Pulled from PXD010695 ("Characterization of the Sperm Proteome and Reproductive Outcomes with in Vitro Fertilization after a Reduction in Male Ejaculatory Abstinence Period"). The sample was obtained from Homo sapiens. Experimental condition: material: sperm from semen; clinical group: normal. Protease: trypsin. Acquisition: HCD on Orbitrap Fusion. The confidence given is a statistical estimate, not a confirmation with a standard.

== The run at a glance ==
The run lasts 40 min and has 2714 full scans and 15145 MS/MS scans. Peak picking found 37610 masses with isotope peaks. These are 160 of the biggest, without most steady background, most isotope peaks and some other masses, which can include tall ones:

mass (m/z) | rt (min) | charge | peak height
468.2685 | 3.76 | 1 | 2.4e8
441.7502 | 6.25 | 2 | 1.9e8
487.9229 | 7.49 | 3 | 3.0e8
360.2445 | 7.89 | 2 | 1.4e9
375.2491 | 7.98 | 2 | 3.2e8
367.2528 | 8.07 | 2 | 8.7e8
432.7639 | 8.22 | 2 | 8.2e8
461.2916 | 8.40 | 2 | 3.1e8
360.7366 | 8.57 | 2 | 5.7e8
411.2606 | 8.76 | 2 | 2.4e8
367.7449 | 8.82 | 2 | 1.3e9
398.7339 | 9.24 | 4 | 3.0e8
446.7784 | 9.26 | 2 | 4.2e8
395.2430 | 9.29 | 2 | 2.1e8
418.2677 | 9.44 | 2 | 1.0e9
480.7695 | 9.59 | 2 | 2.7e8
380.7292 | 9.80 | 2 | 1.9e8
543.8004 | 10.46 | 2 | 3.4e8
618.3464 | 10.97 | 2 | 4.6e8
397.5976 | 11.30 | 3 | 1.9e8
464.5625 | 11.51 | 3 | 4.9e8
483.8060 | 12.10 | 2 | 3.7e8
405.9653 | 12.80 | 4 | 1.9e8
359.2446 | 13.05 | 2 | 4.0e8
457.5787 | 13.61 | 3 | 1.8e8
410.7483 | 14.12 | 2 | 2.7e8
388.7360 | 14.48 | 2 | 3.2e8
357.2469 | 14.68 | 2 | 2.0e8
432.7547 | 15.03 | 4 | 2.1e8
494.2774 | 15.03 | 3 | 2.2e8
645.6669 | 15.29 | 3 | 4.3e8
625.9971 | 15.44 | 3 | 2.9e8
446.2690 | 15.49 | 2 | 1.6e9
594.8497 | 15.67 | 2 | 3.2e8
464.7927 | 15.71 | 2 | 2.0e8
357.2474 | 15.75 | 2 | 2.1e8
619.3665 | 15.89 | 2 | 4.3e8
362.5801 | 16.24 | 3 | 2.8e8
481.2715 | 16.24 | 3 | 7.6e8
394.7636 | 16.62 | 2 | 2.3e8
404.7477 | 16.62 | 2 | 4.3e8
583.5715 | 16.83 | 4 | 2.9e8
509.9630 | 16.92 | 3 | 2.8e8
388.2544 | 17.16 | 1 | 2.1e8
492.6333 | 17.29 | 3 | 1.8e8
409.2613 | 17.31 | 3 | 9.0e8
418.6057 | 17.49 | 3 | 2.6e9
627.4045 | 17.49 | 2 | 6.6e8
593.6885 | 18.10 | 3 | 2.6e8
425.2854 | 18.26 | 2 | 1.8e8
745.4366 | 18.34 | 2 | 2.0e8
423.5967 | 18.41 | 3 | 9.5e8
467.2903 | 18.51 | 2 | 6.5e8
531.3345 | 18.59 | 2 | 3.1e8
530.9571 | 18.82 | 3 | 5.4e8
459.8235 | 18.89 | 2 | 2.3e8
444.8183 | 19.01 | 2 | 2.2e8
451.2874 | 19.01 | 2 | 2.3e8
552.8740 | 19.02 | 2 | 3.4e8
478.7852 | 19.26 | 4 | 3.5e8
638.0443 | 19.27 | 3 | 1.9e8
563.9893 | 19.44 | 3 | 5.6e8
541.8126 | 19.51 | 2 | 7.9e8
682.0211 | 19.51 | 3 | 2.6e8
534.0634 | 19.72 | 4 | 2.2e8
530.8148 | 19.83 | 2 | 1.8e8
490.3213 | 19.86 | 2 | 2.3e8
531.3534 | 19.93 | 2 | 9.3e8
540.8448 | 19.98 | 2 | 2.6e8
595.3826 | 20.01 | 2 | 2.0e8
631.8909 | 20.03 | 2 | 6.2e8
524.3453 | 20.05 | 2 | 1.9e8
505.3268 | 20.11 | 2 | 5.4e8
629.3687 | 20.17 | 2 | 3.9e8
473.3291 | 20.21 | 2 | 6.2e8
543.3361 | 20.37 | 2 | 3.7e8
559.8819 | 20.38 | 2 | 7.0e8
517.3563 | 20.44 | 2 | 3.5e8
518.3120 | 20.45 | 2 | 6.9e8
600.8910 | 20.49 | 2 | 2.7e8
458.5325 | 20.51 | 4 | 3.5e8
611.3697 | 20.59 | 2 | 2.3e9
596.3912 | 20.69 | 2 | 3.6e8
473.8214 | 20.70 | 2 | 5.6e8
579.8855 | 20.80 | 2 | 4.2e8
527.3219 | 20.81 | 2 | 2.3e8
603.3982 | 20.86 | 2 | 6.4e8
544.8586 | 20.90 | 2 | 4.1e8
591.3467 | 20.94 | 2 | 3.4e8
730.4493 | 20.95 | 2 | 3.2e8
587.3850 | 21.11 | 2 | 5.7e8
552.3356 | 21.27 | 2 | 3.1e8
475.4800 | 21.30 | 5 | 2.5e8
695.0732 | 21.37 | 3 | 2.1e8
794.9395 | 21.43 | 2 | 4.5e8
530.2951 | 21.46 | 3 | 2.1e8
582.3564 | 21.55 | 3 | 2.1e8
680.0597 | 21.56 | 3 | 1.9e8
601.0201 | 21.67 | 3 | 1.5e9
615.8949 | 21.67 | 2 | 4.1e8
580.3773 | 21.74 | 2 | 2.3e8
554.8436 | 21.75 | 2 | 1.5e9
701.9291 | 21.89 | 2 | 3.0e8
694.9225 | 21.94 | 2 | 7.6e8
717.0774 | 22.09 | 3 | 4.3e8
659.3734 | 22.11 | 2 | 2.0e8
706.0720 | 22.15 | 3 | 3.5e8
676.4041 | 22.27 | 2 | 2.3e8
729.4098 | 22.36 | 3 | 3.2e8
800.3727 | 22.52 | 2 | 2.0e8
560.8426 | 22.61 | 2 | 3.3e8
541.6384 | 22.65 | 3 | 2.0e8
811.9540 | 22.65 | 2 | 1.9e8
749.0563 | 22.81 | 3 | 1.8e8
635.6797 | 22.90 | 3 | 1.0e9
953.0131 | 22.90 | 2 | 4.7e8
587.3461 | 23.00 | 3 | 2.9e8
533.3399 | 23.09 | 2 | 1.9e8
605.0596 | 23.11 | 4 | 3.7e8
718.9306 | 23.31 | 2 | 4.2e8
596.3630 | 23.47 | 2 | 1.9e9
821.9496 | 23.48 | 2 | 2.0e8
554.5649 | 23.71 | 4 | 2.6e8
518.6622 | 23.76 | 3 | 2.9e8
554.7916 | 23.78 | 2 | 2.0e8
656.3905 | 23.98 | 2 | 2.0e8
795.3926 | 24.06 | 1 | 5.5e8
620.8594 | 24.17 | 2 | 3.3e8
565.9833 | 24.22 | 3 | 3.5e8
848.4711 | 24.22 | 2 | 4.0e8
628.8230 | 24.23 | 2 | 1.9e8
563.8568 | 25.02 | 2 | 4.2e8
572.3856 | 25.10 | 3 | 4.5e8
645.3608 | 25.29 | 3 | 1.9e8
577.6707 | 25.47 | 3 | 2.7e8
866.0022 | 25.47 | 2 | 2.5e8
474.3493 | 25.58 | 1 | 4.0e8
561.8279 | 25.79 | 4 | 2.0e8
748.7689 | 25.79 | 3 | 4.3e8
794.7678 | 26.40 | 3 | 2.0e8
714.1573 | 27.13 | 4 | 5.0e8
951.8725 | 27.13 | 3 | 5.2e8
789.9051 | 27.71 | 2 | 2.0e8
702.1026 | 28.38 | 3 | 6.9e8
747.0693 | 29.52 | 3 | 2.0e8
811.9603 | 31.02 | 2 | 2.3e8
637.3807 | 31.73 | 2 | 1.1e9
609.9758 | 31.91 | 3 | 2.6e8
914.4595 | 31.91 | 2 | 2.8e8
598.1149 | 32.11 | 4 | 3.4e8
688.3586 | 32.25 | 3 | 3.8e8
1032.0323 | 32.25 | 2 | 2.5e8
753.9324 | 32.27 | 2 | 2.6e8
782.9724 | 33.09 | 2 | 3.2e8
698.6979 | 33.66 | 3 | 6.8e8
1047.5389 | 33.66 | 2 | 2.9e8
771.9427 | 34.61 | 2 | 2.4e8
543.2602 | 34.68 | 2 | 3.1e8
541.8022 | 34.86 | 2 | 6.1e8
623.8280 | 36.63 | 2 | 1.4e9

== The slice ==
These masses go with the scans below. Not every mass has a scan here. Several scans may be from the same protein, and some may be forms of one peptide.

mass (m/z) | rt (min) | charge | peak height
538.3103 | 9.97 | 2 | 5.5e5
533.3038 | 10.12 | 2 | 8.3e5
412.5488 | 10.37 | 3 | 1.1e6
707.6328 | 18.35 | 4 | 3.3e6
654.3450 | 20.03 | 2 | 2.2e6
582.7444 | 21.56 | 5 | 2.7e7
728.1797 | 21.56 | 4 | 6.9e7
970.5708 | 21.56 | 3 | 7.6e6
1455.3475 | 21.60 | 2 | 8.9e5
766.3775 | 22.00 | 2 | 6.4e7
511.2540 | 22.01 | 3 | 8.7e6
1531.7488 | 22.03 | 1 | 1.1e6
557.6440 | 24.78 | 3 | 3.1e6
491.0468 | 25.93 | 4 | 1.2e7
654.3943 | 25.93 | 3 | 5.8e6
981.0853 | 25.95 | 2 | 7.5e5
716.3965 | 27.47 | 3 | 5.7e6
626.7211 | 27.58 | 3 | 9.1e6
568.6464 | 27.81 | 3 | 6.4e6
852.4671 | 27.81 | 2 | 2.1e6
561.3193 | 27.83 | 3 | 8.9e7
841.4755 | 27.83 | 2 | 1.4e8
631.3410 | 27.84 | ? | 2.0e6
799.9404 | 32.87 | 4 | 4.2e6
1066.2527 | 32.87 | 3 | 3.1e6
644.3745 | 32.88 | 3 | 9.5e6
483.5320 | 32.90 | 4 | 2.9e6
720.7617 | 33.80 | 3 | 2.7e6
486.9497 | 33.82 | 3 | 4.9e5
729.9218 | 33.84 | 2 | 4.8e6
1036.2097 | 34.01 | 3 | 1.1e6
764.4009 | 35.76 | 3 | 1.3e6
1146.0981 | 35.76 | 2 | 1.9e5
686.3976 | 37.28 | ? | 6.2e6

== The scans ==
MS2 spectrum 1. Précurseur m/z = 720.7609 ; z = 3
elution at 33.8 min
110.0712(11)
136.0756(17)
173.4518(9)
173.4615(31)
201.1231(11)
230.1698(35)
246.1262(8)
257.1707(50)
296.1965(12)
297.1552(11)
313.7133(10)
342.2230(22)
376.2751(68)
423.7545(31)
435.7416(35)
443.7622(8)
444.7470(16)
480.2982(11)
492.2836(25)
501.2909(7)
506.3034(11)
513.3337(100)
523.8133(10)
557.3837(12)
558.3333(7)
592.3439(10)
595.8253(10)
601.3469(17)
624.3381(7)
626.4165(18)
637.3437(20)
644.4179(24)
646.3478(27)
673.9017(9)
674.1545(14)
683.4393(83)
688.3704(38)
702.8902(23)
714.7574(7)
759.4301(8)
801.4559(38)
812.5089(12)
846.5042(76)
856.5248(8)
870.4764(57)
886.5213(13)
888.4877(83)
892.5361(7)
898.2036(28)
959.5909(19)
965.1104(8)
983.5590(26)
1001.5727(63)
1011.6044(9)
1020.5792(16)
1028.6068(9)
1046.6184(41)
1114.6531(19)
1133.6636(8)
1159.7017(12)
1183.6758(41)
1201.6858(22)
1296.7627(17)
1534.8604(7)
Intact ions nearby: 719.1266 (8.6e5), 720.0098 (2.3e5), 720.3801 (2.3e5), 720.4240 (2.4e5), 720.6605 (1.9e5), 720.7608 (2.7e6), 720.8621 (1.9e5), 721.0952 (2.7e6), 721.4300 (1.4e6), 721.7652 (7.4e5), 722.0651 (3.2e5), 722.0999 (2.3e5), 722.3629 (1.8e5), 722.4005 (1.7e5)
Rank 1: [TMT6plex]-ELSELSLLSLYGIHK[TMT6plex], probability 99%
From: Prostatic acid phosphatase (ACP3, P15309)
Ion assignments:
376.2751	y1
513.3337	y2
257.1707	y2^2+
626.4165	y3
313.7133	y3^2+
683.4393	y4
342.2230	y4^2+
846.5042	y5
423.7545	y5^2+
959.5909	y6
480.2982	y6^2+
1046.6184	y7
523.8133	y7^2+
1159.7017	y8
688.3704	b4
801.4559	b5
888.4877	b6
1001.5727	b7
1114.6531	b8
1201.6858	b9
1534.8604	b12
1028.6068	y7-18
892.5361	y14-18^2+
870.4764	b6-18
983.5590	b7-18
1183.6758	b9-18
1296.7627	b10-18
714.7574	parent-18^3+
201.1231	internal LS
110.0712	H immonium
136.0756	Y immonium
230.1698	intact tag

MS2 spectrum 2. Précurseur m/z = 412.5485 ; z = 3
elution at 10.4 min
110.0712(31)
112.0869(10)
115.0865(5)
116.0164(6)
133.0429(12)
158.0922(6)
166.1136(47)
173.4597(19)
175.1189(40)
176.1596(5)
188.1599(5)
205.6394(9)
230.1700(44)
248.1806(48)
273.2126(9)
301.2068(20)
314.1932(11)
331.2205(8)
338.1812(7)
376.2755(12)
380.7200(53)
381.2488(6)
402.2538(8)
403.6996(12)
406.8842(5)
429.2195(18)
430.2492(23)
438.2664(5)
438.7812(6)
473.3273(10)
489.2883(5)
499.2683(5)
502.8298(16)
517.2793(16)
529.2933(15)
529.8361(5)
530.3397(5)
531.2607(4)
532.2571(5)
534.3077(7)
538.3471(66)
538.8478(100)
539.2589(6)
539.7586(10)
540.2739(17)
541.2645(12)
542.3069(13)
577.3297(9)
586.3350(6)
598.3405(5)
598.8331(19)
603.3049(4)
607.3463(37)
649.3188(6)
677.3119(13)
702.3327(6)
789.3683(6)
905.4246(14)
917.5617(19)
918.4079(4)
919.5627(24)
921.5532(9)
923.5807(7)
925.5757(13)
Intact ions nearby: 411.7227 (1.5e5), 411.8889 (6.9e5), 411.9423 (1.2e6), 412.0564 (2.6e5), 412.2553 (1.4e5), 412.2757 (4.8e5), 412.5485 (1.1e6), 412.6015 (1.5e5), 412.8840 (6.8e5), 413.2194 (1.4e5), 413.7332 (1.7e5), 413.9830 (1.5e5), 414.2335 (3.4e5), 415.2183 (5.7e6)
Rank 1: [TMT6plex]-AESC[Carbamidomethyl]LDRR, probability 90%
From: Inositol hexakisphosphate kinase 1 (IP6K1, Q92551)
Ion assignments:
175.1189	y1
331.2205	y2
166.1136	y2^2+
403.6996	y6^2+
301.2068	b1
430.2492	b2
517.2793	b3
677.3119	b4
905.4246	b6
531.2607	b7^2+
158.0922	y1-17
314.1932	y2-17
429.2195	y3-17
542.3069	y4-17
702.3327	y5-17
789.3683	y6-17
918.4079	y7-17
499.2683	b3-18
273.2126	a1
402.2538	a2
489.2883	a3
649.3188	a4
112.0869	R-17 immonium
133.0429	C(cam) immonium
230.1700	intact tag

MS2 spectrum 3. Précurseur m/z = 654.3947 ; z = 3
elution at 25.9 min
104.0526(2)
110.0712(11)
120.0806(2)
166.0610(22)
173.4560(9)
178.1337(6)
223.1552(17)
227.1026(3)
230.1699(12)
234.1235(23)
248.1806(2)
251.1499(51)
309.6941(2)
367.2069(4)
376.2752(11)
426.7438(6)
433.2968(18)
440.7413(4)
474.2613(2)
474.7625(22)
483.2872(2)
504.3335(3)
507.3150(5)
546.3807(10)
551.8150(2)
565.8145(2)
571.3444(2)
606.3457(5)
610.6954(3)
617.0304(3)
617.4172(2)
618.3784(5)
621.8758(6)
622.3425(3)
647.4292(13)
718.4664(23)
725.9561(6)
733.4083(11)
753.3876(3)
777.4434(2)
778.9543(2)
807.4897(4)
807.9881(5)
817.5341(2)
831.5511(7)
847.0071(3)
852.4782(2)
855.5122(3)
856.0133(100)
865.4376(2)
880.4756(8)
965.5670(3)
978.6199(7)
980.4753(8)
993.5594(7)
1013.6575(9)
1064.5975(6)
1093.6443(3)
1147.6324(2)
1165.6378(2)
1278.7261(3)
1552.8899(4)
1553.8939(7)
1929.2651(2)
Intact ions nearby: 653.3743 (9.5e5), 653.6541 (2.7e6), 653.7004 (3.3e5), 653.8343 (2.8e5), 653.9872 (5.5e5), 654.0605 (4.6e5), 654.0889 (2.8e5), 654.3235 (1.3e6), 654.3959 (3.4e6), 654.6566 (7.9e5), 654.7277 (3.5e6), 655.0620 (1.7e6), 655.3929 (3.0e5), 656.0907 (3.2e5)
Rank 1: LHPYK[TMT6plex]DFIATLGK[TMT6plex], probability 99%
From: Prostatic acid phosphatase (ACP3, P15309)
Ion assignments:
376.2752	y1
433.2968	y2
546.3807	y3
647.4292	y4
718.4664	y5
831.5511	y6
978.6199	y7
1093.6443	y8
725.9561	y9^2+
807.4897	y10^2+
856.0133	y11^2+
251.1499	b2
565.8145	b7^2+
847.0071	y11-18^2+
223.1552	a2
618.3784	internal PYK[TMT6plex]
733.4083	internal PYK[TMT6plex]D
880.4756	internal PYK[TMT6plex]DF
993.5594	internal PYK[TMT6plex]DFI
110.0712	H immonium
120.0806	F immonium
230.1699	intact tag
807.9881	y10^2+ isotope

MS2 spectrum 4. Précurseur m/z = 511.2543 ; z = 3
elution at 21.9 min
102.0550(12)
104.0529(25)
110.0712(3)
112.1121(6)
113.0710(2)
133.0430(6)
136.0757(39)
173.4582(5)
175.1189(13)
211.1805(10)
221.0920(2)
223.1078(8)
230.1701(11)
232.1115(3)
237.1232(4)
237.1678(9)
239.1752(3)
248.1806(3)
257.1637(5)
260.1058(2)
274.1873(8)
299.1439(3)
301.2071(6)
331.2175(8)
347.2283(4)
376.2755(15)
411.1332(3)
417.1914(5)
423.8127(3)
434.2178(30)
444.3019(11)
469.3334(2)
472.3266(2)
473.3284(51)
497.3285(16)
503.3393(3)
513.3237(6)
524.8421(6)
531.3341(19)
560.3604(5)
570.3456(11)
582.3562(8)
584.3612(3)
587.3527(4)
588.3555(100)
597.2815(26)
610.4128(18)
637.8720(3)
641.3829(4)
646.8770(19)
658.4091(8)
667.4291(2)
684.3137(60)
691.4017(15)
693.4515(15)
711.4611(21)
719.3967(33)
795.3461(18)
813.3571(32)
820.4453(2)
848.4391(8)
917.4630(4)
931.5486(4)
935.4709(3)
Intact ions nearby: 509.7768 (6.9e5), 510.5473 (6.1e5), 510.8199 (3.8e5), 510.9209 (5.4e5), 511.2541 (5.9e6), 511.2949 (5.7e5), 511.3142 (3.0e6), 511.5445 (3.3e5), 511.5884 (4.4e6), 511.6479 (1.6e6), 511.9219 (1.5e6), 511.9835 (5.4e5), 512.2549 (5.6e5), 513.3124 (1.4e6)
Rank 1: [TMT6plex]-TLSGMESYC[Carbamidomethyl]VR, probability 99%
From: T-complex protein 1 subunit delta (CCT4, P50991)
Ion assignments:
175.1189	y1
274.1873	y2
434.2178	y3
597.2815	y4
299.1439	y4^2+
684.3137	y5
813.3571	y6
331.2175	b1
444.3019	b2
531.3341	b3
588.3555	b4
719.3967	b5
848.4391	b6
935.4709	b7
257.1637	y2-17
417.1914	y3-17
795.3461	y6-18
513.3237	b3-18
570.3456	b4-18
917.4630	b7-18
503.3393	a3
560.3604	a4
691.4017	a5
820.4453	a6
232.1115	internal C[Carbamidomethyl]V-28
260.1058	internal C[Carbamidomethyl]V
411.1332	internal SYC[Carbamidomethyl]
102.0550	E immonium
104.0529	M immonium
133.0430	C(cam) immonium
136.0757	Y immonium
230.1701	intact tag
Likely also present: [TMT6plex]-APVLTYGQPK[TMT6plex], 3+, precursor 511.31. Ions: y1 376.2755, y2 473.3284, b3 497.3285, b4 610.4128, y4 658.4091, b5 711.4611, b7 931.5486

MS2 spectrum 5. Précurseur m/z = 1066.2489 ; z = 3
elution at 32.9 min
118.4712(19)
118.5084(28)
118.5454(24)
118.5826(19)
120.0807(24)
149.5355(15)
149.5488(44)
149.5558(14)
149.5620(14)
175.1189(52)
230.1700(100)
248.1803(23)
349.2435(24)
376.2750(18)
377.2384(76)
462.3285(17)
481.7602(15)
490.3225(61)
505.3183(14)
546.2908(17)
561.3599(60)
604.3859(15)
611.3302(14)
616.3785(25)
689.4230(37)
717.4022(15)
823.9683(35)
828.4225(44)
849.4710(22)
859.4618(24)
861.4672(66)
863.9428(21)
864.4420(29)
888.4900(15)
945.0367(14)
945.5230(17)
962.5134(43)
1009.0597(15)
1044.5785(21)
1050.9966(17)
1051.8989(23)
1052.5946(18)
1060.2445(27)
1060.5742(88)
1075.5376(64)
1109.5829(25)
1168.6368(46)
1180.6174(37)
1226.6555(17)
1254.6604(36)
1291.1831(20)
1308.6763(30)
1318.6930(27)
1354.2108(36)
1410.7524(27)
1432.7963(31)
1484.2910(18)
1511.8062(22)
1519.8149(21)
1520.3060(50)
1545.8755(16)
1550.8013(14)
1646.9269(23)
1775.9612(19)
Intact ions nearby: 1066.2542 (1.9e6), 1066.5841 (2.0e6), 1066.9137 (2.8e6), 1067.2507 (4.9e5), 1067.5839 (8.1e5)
Rank 1: [TMT6plex]-FLAQGDTFAQLETLK[TMT6plex]SENEQTLVR, probability 99%
From: Outer dynein arm-docking complex subunit 3 (ODAD3, A5D8V7)
Ion assignments:
175.1189	y1
616.3785	y5
859.4618	y7
1075.5376	y9
1432.7963	y10
1545.8755	y11
1646.9269	y12
823.9683	y12^2+
1775.9612	y13
888.4900	y13^2+
945.0367	y14^2+
1009.0597	y15^2+
1044.5785	y16^2+
1168.6368	y18^2+
1254.6604	y20^2+
1318.6930	y21^2+
1354.2108	y22^2+
1410.7524	y23^2+
377.2384	b1
490.3225	b2
561.3599	b3
689.4230	b4
861.4672	b6
962.5134	b7
1109.5829	b8
1180.6174	b9
1308.6763	b10
1550.8013	b12
1226.6555	b18^2+
1291.1831	b19^2+
1511.8062	b23^2+
1052.5946	b15-18^2+
349.2435	a1
462.3285	a2
1060.2445	parent-18^3+
1060.5742	parent-17^3+
120.0807	F immonium
230.1700	intact tag

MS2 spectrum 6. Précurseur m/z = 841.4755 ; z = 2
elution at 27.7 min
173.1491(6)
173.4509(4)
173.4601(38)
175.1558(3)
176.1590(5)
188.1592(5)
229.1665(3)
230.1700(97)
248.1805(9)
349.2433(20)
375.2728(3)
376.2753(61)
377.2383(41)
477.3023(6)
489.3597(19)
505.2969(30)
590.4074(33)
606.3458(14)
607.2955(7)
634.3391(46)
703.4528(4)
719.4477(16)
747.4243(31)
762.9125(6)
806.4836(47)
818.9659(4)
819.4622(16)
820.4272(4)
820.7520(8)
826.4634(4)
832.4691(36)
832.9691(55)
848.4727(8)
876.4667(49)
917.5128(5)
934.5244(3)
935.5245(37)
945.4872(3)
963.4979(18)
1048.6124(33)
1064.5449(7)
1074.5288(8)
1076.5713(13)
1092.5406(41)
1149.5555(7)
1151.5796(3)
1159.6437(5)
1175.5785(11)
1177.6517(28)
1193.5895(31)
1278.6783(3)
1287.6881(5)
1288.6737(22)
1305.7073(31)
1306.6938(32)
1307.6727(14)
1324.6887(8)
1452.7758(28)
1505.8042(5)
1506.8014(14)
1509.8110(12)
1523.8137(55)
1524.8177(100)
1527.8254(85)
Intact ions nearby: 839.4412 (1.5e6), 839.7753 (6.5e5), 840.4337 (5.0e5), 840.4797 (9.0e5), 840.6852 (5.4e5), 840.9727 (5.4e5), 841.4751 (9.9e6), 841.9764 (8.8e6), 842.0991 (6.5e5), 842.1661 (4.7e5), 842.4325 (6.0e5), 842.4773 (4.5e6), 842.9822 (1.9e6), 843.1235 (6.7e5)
Rank 1: [TMT6plex]-FQELESETLK[TMT6plex], probability 99%
From: Prostatic acid phosphatase (ACP3, P15309)
Ion assignments:
376.2753	y1
489.3597	y2
590.4074	y3
719.4477	y4
806.4836	y5
935.5245	y6
1048.6124	y7
1177.6517	y8
1305.7073	y9
377.2383	b1
505.2969	b2
634.3391	b3
747.4243	b4
876.4667	b5
963.4979	b6
1092.5406	b7
1193.5895	b8
917.5128	y6-18
1159.6437	y8-18
1287.6881	y9-18
945.4872	b6-18
1074.5288	b7-18
1175.5785	b8-18
1288.6737	b9-18
349.2433	a1
477.3023	a2
606.3458	a3
848.4727	a5
1064.5449	a7
832.4691	parent-18^2+
230.1700	intact tag
832.9691	parent-18^2+ isotope

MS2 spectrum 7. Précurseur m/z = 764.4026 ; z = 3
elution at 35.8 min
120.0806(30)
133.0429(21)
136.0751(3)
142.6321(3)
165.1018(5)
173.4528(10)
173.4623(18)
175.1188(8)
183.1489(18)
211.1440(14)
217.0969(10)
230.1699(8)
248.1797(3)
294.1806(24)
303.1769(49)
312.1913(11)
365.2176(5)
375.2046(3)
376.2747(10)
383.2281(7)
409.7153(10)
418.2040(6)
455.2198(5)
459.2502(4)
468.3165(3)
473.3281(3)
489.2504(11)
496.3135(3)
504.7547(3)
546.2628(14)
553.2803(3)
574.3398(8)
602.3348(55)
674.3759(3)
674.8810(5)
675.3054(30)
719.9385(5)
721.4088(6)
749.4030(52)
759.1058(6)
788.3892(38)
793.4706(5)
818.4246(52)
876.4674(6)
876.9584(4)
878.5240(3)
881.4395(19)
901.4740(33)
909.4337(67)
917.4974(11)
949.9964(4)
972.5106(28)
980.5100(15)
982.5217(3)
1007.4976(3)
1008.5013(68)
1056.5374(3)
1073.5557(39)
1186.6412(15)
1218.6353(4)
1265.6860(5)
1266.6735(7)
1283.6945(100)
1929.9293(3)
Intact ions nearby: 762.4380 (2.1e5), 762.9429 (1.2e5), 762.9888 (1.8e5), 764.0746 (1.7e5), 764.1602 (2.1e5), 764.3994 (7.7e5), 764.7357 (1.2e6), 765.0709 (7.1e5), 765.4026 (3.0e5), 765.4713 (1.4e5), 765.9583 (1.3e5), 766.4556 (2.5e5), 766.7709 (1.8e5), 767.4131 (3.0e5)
Rank 1: [TMT6plex]-DSGLFC[Carbamidomethyl]VPLTALLEQDQR, probability 99%
From: Rho GTPase-activating protein 18 (ARHGAP18, Q8N392)
Ion assignments:
175.1188	y1
303.1769	y2
418.2040	y3
546.2628	y4
675.3054	y5
788.3892	y6
901.4740	y7
972.5106	y8
1073.5557	y9
1186.6412	y10
1283.6945	y11
489.2504	b3
602.3348	b4
749.4030	b5
909.4337	b6
1008.5013	b7
1218.6353	b9
1056.5374	y9-17
1265.6860	y11-18
1266.6735	y11-17
574.3398	a4
721.4088	a5
881.4395	a6
980.5100	a7
183.1489	internal PL-28
211.1440	internal PL
294.1806	internal PLT-18
312.1913	internal PLT
383.2281	internal PLTA
496.3135	internal PLTAL
120.0806	F immonium
133.0429	C(cam) immonium
230.1699	intact tag

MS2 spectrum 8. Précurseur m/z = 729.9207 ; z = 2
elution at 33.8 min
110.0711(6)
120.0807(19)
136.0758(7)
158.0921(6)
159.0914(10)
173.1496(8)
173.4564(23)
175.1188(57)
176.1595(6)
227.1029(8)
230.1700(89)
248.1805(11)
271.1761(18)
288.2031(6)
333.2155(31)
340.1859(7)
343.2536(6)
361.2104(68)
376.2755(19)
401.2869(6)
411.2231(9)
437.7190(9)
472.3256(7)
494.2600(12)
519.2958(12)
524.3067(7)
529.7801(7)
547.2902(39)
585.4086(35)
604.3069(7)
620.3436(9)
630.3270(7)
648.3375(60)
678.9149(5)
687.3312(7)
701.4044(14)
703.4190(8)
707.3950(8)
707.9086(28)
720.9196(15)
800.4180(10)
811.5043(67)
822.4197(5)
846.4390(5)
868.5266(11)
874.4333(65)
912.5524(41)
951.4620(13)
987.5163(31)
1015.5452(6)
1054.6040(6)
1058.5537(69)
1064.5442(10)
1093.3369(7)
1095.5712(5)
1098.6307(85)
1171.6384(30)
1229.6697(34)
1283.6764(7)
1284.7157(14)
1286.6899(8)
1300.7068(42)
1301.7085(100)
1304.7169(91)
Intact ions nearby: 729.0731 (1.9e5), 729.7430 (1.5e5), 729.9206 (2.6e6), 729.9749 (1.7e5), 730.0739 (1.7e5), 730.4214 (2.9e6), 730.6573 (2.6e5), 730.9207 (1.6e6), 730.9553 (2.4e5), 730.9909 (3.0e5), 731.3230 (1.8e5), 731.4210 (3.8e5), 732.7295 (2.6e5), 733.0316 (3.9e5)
Rank 1: [TMT6plex]-MWTPELAILR, probability 99%
From: Tetratricopeptide repeat protein 27 (TTC27, Q6P3X3)
Ion assignments:
175.1188	y1
288.2031	y2
401.2869	y3
472.3256	y4
585.4086	y5
811.5043	y7
912.5524	y8
1098.6307	y9
361.2104	b1
547.2902	b2
648.3375	b3
874.4333	b5
987.5163	b6
1058.5537	b7
1171.6384	b8
1284.7157	b9
158.0921	y1-17
271.1761	y2-17
630.3270	b3-18
333.2155	a1
519.2958	a2
620.3436	a3
846.4390	a5
720.9196	parent-18^2+
227.1029	internal PE
340.1859	internal PEL
411.2231	internal PELA
524.3067	internal PELAI
159.0914	W immonium
230.1700	intact tag

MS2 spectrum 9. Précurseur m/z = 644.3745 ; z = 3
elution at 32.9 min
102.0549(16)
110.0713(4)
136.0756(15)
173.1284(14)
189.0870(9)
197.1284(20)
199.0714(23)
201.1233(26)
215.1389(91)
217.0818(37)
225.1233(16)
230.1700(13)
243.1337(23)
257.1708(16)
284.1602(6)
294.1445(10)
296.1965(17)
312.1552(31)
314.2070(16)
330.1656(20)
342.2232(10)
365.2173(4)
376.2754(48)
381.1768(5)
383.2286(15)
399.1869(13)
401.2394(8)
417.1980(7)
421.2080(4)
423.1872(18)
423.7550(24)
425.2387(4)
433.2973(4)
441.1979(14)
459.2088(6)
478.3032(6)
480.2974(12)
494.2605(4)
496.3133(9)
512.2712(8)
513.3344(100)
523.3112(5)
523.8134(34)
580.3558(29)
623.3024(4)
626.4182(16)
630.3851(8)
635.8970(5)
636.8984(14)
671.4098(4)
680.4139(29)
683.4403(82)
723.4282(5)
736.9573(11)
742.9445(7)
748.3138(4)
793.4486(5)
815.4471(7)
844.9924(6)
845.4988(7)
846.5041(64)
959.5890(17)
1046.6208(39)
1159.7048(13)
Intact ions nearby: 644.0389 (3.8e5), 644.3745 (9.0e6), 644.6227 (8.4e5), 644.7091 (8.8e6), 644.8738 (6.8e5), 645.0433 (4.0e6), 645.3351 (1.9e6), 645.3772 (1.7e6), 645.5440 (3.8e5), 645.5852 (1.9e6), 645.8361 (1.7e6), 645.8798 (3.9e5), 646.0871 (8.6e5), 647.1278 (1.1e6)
Compared with scan 1, the neutral mass is about 229.16 Da lighter. Recurring here: that scan's y4^2+, y5, y5^2+, y6, y6^2+, y7, y7^2+ and y8. Shifted by that mass: scan 1's b4 to 459.2088.
Rank 1: ELSELSLLSLYGIHK[TMT6plex], probability 99%
From: Prostatic acid phosphatase (ACP3, P15309)
Ion assignments:
376.2754	y1
513.3344	y2
257.1708	y2^2+
626.4182	y3
683.4403	y4
342.2232	y4^2+
846.5041	y5
423.7550	y5^2+
959.5890	y6
480.2974	y6^2+
1046.6208	y7
523.8134	y7^2+
1159.7048	y8
580.3558	y8^2+
636.8984	y9^2+
680.4139	y10^2+
736.9573	y11^2+
844.9924	y13^2+
243.1337	b2
330.1656	b3
459.2088	b4
496.3133	y2-17
671.4098	y10-18^2+
225.1233	b2-18
312.1552	b3-18
441.1979	b4-18
102.0549	a1
215.1389	a2
173.1284	internal LS-28
189.0870	internal SE-28
199.0714	internal SE-18
201.1233	internal LS
217.0818	internal SE
296.1965	internal LSL-18
314.2070	internal LSL
401.2394	internal SLLS
417.1980	internal SELS
421.2080	internal SLYG
110.0713	H immonium
136.0756	Y immonium
230.1700	intact tag
845.4988	y13^2+ isotope

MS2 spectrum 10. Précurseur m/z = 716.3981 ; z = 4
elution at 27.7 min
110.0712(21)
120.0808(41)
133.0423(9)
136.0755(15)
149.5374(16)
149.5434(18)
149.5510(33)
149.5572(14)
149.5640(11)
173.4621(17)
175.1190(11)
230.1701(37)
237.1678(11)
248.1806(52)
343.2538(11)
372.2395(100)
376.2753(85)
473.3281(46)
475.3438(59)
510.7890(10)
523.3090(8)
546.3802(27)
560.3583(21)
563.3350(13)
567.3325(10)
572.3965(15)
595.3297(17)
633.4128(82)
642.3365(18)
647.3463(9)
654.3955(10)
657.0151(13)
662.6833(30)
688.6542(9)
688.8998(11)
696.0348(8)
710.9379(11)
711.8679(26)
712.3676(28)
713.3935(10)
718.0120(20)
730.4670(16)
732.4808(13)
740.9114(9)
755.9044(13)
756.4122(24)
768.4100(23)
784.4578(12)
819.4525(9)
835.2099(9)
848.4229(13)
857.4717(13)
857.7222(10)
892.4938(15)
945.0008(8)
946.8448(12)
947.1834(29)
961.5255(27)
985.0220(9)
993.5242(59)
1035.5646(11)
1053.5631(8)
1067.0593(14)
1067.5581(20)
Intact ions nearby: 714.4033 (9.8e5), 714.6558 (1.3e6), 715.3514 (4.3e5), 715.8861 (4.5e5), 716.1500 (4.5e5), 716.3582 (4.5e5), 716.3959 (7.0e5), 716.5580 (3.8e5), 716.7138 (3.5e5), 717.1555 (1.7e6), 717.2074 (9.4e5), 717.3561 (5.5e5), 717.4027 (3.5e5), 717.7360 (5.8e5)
Rank 1: unknown

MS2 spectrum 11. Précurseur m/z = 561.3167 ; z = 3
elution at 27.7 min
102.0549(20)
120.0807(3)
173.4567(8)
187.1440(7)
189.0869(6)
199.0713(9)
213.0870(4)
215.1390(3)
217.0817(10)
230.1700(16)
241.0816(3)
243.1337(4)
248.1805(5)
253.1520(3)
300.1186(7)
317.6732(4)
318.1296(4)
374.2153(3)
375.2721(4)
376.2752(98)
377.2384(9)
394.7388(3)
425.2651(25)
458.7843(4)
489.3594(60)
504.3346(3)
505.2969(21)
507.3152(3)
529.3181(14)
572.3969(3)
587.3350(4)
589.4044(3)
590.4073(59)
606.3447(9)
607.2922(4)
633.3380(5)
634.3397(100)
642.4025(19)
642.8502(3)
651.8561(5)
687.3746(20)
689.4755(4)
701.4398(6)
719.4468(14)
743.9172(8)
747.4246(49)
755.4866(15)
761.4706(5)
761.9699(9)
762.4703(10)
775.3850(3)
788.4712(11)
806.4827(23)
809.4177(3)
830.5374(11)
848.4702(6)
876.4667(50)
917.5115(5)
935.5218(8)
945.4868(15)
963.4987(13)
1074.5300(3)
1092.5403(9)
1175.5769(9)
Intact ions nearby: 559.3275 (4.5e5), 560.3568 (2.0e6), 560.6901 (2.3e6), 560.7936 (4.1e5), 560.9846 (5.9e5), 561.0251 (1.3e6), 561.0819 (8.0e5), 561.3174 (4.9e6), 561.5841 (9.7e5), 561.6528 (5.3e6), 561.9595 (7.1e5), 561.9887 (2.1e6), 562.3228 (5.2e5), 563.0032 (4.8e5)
Same neutral mass as scan 6, at another charge and at about the same time. Shared peaks include that scan's b6, b7, y1, y2, y3, y4, y5 and y6.
Rank 1: [TMT6plex]-FQELESETLK[TMT6plex], probability 99%
From: Prostatic acid phosphatase (ACP3, P15309)
Ion assignments:
376.2752	y1
489.3594	y2
590.4073	y3
719.4468	y4
806.4827	y5
935.5218	y6
377.2384	b1
505.2969	b2
634.3397	b3
747.4246	b4
876.4667	b5
963.4987	b6
1092.5403	b7
572.3969	y3-18
701.4398	y4-18
788.4712	y5-18
394.7388	y5-18^2+
917.5115	y6-18
945.4868	b6-18
1074.5300	b7-18
1175.5769	b8-18
606.3447	a3
848.4702	a5
187.1440	internal TL-28
189.0869	internal ES-28
199.0713	internal ES-18
215.1390	internal TL
217.0817	internal ES
243.1337	internal EL
300.1186	internal SET-18
318.1296	internal SET
102.0549	E immonium
120.0807	F immonium
230.1700	intact tag

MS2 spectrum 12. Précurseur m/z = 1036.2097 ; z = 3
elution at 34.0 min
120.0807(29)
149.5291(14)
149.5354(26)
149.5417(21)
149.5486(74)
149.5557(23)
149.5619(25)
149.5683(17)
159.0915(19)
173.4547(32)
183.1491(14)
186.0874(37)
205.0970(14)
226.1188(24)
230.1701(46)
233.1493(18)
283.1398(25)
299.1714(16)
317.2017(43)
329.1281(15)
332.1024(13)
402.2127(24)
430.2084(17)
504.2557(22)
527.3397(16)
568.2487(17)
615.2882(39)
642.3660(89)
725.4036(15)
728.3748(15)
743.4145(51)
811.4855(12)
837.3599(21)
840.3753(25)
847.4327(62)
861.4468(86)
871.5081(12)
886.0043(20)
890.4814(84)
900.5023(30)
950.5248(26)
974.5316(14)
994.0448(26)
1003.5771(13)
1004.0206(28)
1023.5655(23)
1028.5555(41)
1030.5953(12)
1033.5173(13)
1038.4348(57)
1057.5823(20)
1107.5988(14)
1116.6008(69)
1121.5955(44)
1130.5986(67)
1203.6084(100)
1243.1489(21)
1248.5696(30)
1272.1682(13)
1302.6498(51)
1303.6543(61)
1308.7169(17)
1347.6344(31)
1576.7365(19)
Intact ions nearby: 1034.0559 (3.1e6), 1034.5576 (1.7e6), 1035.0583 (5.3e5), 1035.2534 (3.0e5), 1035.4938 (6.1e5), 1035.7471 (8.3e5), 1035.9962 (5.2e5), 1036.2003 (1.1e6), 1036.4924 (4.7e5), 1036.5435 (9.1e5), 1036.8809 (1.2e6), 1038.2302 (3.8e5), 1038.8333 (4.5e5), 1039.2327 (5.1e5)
Rank 1: [TMT6plex]-SPIDTFPTDPIK[TMT6plex]ESSWPQGFGQLT, probability 99%
From: Prostatic acid phosphatase (ACP3, P15309)
Ion assignments:
233.1493	y2
847.4327	y8
1033.5173	y9
317.2017	b1
527.3397	b3
642.3660	b4
743.4145	b5
890.4814	b6
1203.6084	b9
886.0043	b12^2+
950.5248	b13^2+
994.0448	b14^2+
1130.5986	b16^2+
1243.1489	b18^2+
725.4036	b5-18
1028.5555	b15-18^2+
1121.5955	b16-18^2+
283.1398	internal PQG
299.1714	internal GQL
430.2084	internal PQGF
615.2882	internal PQGFGQ
871.5081	internal PIK[TMT6plex]ESS
120.0807	F immonium
159.0915	W immonium
230.1701	intact tag

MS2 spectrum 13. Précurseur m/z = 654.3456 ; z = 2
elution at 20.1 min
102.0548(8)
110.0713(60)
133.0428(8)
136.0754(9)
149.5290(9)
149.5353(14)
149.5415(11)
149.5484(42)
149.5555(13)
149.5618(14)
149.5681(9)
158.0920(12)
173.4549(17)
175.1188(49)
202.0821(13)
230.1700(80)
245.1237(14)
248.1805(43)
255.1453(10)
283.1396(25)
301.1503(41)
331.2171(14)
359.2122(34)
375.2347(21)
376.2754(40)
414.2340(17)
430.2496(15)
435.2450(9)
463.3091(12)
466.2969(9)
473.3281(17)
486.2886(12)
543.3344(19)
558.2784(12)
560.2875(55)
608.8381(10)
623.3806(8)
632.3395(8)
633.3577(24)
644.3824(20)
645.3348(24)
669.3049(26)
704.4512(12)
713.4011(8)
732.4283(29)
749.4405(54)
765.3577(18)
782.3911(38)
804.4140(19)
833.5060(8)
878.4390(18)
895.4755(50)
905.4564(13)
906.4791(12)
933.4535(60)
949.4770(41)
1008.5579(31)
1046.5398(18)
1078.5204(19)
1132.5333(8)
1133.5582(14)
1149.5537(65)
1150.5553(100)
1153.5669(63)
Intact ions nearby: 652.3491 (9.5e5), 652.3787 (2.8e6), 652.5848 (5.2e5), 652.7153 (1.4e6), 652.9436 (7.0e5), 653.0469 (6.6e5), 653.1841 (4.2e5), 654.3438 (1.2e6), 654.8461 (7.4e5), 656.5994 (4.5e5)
Rank 1: [TMT6plex]-EALTC[Carbamidomethyl]ELSR, probability 99%
From: Dual oxidase 1 (DUOX1, Q9NRD9) (or a close relative)
Ion assignments:
175.1188	y1
375.2347	y3
765.3577	y6
878.4390	y7
949.4770	y8
359.2122	b1
430.2496	b2
543.3344	b3
644.3824	b4
804.4140	b5
933.4535	b6
1046.5398	b7
158.0920	y1-17
245.1237	y2-17
331.2171	a1
905.4564	a6
645.3348	parent-18^2+
102.0548	E immonium
133.0428	C(cam) immonium
230.1700	intact tag

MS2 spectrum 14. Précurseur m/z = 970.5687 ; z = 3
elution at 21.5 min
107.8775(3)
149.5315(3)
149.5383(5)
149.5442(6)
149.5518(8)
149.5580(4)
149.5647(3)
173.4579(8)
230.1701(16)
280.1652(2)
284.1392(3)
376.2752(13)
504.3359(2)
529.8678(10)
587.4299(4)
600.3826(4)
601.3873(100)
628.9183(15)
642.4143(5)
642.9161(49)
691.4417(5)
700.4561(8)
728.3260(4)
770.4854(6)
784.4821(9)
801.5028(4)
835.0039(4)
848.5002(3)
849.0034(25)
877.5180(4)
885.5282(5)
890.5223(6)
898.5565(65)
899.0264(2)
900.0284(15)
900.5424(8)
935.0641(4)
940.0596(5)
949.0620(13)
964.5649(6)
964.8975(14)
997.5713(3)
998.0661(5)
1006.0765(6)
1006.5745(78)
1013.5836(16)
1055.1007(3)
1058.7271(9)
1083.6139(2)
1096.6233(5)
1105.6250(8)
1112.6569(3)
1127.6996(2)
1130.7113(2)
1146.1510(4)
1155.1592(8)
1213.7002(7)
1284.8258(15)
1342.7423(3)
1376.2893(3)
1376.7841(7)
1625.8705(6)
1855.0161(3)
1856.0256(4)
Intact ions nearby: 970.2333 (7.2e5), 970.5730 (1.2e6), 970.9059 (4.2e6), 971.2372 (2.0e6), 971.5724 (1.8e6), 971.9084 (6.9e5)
Rank 1: [TMT6plex]-K[TMT6plex]K[TMT6plex]NPEPWETVDPTVPQK[TMT6plex], probability 99%
From: Normal mucosa of esophagus-specific gene 1 protein (NMES1, Q9C002)
Ion assignments:
376.2752	y1
504.3359	y2
601.3873	y3
700.4561	y4
801.5028	y5
898.5565	y6
1013.5836	y7
1112.6569	y8
1213.7002	y9
1342.7423	y10
1625.8705	y12
587.4299	b1
1058.7271	b3
529.8678	b3^2+
1284.8258	b5
642.9161	b5^2+
691.4417	b6^2+
784.4821	b7^2+
849.0034	b8^2+
949.0620	b10^2+
1006.5745	b11^2+
1055.1007	b12^2+
1105.6250	b13^2+
1155.1592	b14^2+
890.5223	b9-18^2+
940.0596	b10-18^2+
997.5713	b11-18^2+
998.0661	b11-17^2+
1096.6233	b13-18^2+
1146.1510	b14-18^2+
964.5649	parent-18^3+
964.8975	parent-17^3+
284.1392	internal PW
728.3260	internal PWETVD
230.1701	intact tag

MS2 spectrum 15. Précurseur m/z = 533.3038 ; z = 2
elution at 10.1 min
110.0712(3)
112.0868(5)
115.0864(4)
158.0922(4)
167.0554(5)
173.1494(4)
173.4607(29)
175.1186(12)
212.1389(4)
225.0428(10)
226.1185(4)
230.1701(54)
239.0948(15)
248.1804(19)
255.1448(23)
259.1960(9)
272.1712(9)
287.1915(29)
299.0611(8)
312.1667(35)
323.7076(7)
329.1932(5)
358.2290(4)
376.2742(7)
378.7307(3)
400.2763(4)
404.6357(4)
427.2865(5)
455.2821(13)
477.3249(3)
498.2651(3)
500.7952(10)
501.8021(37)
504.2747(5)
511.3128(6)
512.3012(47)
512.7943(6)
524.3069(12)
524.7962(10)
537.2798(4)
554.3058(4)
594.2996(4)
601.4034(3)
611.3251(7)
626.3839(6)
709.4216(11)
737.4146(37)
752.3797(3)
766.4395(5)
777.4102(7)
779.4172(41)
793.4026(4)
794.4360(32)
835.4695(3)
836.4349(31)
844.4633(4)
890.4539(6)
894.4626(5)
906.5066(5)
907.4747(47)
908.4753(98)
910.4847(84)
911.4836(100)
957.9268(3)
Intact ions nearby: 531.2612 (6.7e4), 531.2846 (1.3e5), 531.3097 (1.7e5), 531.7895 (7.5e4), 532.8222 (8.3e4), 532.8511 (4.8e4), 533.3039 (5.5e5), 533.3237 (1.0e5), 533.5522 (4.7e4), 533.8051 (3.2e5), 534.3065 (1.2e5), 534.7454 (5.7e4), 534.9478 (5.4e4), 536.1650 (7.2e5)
Rank 1: [TMT6plex]-GAPGPQGPR, probability 60% or [TMT6plex]-GPAGPQGPR, probability 35%
The evidence is split between these peptides.
From: Collagen alpha-1(III) chain (COL3A1, P02461), if the peptide is right
Ion assignments (top candidate):
175.1186	y1
272.1712	y2
329.1932	y3
554.3058	y5
611.3251	y6
779.4172	y8
287.1915	b1
358.2290	b2
455.2821	b3
512.3012	b4
737.4146	b6
794.4360	b7
158.0922	y1-17
255.1448	y2-17
312.1667	y3-17
537.2798	y5-17
594.2996	y6-17
777.4102	b7-17
259.1960	a1
427.2865	a3
709.4216	a6
766.4395	a7
524.7962	parent-17^2+
226.1185	internal APG
112.0868	R-17 immonium
230.1701	intact tag

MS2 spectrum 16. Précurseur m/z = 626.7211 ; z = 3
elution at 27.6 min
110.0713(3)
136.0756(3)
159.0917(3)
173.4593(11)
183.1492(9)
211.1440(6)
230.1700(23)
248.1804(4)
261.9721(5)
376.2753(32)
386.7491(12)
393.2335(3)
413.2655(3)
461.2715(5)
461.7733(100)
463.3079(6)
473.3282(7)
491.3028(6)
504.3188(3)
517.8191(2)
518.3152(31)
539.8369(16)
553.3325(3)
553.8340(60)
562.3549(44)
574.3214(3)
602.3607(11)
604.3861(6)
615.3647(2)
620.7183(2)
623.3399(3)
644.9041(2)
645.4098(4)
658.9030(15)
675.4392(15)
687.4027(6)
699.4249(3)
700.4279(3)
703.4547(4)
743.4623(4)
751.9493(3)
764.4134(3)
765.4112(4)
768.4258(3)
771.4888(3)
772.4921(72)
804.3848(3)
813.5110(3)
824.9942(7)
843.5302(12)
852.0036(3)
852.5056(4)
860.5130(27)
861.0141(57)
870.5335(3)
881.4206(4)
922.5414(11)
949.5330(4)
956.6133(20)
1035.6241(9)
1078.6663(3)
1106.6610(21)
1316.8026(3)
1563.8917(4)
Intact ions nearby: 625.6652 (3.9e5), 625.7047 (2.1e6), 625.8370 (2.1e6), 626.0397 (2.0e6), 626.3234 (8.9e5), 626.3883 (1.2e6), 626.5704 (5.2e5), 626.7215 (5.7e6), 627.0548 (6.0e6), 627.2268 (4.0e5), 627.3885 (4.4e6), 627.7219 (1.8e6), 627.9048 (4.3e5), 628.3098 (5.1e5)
Rank 1: [TMT6plex]-YK[TMT6plex]GDLAPLWK[TMT6plex], probability 99%
From: Regulator of nonsense transcripts 1 (UPF1, Q92900)
Ion assignments:
376.2753	y1
562.3549	y2
675.4392	y3
772.4921	y4
386.7491	y4^2+
843.5302	y5
956.6133	y6
743.4623	y9^2+
393.2335	b1
922.5414	b4
461.7733	b4^2+
1035.6241	b5
518.3152	b5^2+
1106.6610	b6
553.8340	b6^2+
602.3607	b7^2+
1316.8026	b8
658.9030	b8^2+
751.9493	b9^2+
1078.6663	a6
620.7183	parent-18^3+
183.1492	internal PL-28
211.1440	internal PL
136.0756	Y immonium
159.0917	W immonium
230.1700	intact tag

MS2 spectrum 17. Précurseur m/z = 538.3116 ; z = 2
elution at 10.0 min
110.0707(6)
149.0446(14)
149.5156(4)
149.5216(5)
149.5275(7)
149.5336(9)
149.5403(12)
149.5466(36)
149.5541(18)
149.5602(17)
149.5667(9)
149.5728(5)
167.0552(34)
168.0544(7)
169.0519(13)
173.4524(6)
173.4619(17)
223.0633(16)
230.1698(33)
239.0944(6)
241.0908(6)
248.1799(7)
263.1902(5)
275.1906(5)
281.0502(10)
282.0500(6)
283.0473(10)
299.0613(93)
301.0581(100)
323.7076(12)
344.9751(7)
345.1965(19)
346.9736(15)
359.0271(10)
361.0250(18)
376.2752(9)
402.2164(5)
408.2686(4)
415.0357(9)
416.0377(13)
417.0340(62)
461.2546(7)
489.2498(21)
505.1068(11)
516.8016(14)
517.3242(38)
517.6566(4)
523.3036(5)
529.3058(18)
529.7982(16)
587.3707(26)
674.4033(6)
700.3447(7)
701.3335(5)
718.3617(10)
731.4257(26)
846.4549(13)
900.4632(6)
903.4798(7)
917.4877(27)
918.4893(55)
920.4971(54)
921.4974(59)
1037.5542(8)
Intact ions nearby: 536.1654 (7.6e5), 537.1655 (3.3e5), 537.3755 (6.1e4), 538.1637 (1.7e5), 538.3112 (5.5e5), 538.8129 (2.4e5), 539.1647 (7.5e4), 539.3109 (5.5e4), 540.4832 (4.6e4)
Rank 1: [TMT6plex]-DGSPGGK[TMT6plex], probability 85%
From: Collagen alpha-1(III) chain (COL3A1, P02461)
Ion assignments:
376.2752	y1
587.3707	y4
674.4033	y5
731.4257	y6
345.1965	b1
402.2164	b2
489.2498	b3
700.3447	b6
461.2546	a3
529.3058	parent-18^2+
529.7982	parent-17^2+
230.1698	intact tag

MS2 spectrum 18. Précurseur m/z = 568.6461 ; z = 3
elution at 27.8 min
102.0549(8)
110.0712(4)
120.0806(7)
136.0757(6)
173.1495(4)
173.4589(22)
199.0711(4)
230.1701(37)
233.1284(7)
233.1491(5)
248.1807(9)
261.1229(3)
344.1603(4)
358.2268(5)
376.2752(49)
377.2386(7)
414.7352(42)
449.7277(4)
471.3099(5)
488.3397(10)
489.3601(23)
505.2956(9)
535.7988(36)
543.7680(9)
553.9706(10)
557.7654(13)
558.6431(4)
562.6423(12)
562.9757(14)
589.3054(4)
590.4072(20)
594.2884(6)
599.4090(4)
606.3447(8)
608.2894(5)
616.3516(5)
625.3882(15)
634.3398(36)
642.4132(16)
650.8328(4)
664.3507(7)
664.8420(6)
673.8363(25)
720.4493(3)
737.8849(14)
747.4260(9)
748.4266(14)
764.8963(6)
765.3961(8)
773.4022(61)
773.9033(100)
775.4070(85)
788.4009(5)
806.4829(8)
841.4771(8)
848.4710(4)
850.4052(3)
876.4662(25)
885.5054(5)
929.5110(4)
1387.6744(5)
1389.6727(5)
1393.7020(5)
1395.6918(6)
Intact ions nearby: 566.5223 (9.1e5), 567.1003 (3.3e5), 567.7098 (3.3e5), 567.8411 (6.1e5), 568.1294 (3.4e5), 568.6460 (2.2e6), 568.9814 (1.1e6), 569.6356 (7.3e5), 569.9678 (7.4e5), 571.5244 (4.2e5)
Relative to scan 6, the neutral mass is about 21.98 Da heavier. The peaks in common include that scan's b1, b2, b3, b4, y1, y2, y3 and y5.
Rank 1: [TMT6plex]-FQELESETLK[TMT6plex], carrying a sodium ion in place of a proton (+21.982 Da) at an undetermined site, probability 90%
From: Prostatic acid phosphatase (ACP3, P15309)
Ion assignments:
376.2752	y1
489.3601	y2
590.4072	y3
806.4829	y5
535.7988	y7^2+
664.3507	y9^2+
377.2386	b1
505.2956	b2
634.3398	b3
747.4260	b4
606.3447	a3
562.6423	parent-18^3+
562.9757	parent-17^3+
102.0549	E immonium
120.0806	F immonium
230.1701	intact tag

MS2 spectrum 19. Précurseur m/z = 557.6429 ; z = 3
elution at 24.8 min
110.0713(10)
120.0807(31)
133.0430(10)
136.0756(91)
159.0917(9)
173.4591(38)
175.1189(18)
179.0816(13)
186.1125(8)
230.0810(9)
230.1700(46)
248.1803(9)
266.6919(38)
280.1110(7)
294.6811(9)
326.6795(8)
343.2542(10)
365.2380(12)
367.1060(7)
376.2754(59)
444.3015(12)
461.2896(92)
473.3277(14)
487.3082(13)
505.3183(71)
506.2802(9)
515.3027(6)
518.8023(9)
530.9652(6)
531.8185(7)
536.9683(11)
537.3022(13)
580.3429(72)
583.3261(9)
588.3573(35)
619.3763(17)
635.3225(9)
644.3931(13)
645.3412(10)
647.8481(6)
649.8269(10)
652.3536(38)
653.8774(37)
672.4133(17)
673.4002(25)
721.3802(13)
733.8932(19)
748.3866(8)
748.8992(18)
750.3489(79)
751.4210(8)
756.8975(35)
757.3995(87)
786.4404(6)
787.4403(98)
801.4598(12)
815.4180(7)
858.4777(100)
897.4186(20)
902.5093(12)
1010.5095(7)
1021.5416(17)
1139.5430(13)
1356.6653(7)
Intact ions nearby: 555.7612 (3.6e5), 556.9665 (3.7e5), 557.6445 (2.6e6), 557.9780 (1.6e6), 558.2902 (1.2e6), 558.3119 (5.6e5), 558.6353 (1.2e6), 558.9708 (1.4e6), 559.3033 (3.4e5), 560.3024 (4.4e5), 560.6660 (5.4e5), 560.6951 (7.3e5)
Rank 1: [TMT6plex]-FEEDFIEK[TMT6plex]R, probability 99%
From: Sorting nexin-33 (SNX33, Q8WV41)
Ion assignments:
175.1189	y1
266.6919	y2^2+
461.2896	y5^2+
518.8023	y6^2+
583.3261	y7^2+
647.8481	y8^2+
506.2802	b2
635.3225	b3
750.3489	b4
897.4186	b5
1010.5095	b6
1139.5430	b7
748.8992	b8^2+
644.3931	y3-17
120.0807	F immonium
230.1700	intact tag

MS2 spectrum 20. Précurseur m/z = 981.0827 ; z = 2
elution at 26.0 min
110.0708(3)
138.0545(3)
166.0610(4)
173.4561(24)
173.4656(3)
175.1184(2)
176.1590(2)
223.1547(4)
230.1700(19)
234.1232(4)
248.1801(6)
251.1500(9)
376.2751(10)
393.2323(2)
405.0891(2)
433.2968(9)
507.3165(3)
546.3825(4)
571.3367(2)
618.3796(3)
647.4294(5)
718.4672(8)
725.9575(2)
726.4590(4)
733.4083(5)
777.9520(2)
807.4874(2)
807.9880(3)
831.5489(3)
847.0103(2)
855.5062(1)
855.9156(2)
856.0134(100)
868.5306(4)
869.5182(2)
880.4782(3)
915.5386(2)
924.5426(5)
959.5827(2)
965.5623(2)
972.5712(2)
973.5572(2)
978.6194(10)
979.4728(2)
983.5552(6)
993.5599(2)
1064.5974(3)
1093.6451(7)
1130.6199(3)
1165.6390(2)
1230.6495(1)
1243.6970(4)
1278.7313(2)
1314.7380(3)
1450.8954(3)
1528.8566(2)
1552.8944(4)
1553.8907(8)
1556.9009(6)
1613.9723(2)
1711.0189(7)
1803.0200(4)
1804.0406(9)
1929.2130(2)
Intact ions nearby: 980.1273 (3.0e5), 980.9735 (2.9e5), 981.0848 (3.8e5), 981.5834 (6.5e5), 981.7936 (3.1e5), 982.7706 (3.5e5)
Same neutral mass as scan 3, in a different charge state and at about the same time. Recurring here: scan 3's y4, y5, y6, y7, y8, y9^2+, y10^2+ and y11^2+.
Rank 1: LHPYK[TMT6plex]DFIATLGK[TMT6plex], probability 99%
From: Prostatic acid phosphatase (ACP3, P15309)
Ion assignments:
376.2751	y1
433.2968	y2
546.3825	y3
647.4294	y4
718.4672	y5
831.5489	y6
978.6194	y7
1093.6451	y8
1450.8954	y9
725.9575	y9^2+
1613.9723	y10
807.4874	y10^2+
1711.0189	y11
856.0134	y11^2+
924.5426	y12^2+
251.1500	b2
868.5306	b5
983.5552	b6
1130.6199	b7
1243.6970	b8
1314.7380	b9
847.0103	y11-18^2+
915.5386	y12-18^2+
223.1547	a2
972.5712	parent-17^2+
618.3796	internal PYK[TMT6plex]
733.4083	internal PYK[TMT6plex]D
880.4782	internal PYK[TMT6plex]DF
993.5599	internal PYK[TMT6plex]DFI
110.0708	H immonium
230.1700	intact tag
807.9880	y10^2+ isotope

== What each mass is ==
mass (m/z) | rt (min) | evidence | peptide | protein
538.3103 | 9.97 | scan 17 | [TMT6plex]-DGSPGGK[TMT6plex] | COL3A1
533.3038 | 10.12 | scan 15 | [TMT6plex]-GAPGPQGPR (uncertain) | COL3A1, if the peptide is right
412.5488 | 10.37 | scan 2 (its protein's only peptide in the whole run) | [TMT6plex]-AESC[Carbamidomethyl]LDRR | IP6K1 (rests on one peptide)
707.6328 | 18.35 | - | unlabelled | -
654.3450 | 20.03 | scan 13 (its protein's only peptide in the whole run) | [TMT6plex]-EALTC[Carbamidomethyl]ELSR | DUOX1 (or a close relative) (rests on one peptide)
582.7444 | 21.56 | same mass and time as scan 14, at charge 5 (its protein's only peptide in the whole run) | [TMT6plex]-K[TMT6plex]K[TMT6plex]NPEPWETVDPTVPQK[TMT6plex] | NMES1 (rests on one peptide)
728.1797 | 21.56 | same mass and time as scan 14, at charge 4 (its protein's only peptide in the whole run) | [TMT6plex]-K[TMT6plex]K[TMT6plex]NPEPWETVDPTVPQK[TMT6plex] | NMES1 (rests on one peptide)
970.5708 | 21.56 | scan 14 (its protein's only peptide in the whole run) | [TMT6plex]-K[TMT6plex]K[TMT6plex]NPEPWETVDPTVPQK[TMT6plex] | NMES1 (rests on one peptide)
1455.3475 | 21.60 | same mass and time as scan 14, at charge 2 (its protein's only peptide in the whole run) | [TMT6plex]-K[TMT6plex]K[TMT6plex]NPEPWETVDPTVPQK[TMT6plex] | NMES1 (rests on one peptide)
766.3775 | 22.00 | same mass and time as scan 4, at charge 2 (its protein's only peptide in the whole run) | [TMT6plex]-TLSGMESYC[Carbamidomethyl]VR | CCT4 (rests on one peptide)
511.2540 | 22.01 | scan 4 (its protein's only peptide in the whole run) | [TMT6plex]-TLSGMESYC[Carbamidomethyl]VR | CCT4 (rests on one peptide)
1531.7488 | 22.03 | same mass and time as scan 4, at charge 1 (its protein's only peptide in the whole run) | [TMT6plex]-TLSGMESYC[Carbamidomethyl]VR | CCT4 (rests on one peptide)
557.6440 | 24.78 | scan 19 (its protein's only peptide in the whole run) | [TMT6plex]-FEEDFIEK[TMT6plex]R | SNX33 (rests on one peptide)
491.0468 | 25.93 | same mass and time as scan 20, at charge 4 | LHPYK[TMT6plex]DFIATLGK[TMT6plex] | ACP3
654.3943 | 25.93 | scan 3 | LHPYK[TMT6plex]DFIATLGK[TMT6plex] | ACP3
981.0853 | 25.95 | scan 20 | LHPYK[TMT6plex]DFIATLGK[TMT6plex] | ACP3
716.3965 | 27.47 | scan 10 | unlabelled | -
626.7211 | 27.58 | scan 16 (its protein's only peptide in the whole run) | [TMT6plex]-YK[TMT6plex]GDLAPLWK[TMT6plex] | UPF1 (rests on one peptide)
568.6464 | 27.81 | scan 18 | [TMT6plex]-FQELESETLK[TMT6plex] with a sodium ion in place of a proton (+21.982 Da); the site is not settled | ACP3
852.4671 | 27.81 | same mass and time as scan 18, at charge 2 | [TMT6plex]-FQELESETLK[TMT6plex] plus a sodium ion in place of a proton (+21.982 Da), site not determined | ACP3
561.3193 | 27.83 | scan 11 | [TMT6plex]-FQELESETLK[TMT6plex] | ACP3
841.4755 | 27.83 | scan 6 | [TMT6plex]-FQELESETLK[TMT6plex] | ACP3
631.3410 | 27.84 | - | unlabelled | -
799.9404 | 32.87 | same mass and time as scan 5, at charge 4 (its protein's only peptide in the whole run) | [TMT6plex]-FLAQGDTFAQLETLK[TMT6plex]SENEQTLVR | ODAD3 (rests on one peptide)
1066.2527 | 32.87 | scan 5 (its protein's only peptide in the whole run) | [TMT6plex]-FLAQGDTFAQLETLK[TMT6plex]SENEQTLVR | ODAD3 (rests on one peptide)
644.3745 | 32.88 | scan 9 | ELSELSLLSLYGIHK[TMT6plex] | ACP3
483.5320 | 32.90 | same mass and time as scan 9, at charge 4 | ELSELSLLSLYGIHK[TMT6plex] | ACP3
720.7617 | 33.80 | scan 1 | [TMT6plex]-ELSELSLLSLYGIHK[TMT6plex] | ACP3
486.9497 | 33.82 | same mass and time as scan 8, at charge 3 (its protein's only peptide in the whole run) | [TMT6plex]-MWTPELAILR | TTC27 (rests on one peptide)
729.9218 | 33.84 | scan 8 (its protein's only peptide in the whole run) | [TMT6plex]-MWTPELAILR | TTC27 (rests on one peptide)
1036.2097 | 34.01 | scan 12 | [TMT6plex]-SPIDTFPTDPIK[TMT6plex]ESSWPQGFGQLT | ACP3
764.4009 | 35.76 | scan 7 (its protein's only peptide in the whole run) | [TMT6plex]-DSGLFC[Carbamidomethyl]VPLTALLEQDQR | ARHGAP18 (rests on one peptide)
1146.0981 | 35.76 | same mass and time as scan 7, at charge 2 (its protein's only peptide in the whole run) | [TMT6plex]-DSGLFC[Carbamidomethyl]VPLTALLEQDQR | ARHGAP18 (rests on one peptide)
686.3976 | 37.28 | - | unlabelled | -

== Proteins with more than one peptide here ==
- Scans 1, 3, 6, 9, 11, 12, 18 and 20: 4 peptides of Prostatic acid phosphatase (ACP3, P15309). These scans cover residues 48-71, 164-173, 181-193 and 237-251 of its 386 residues.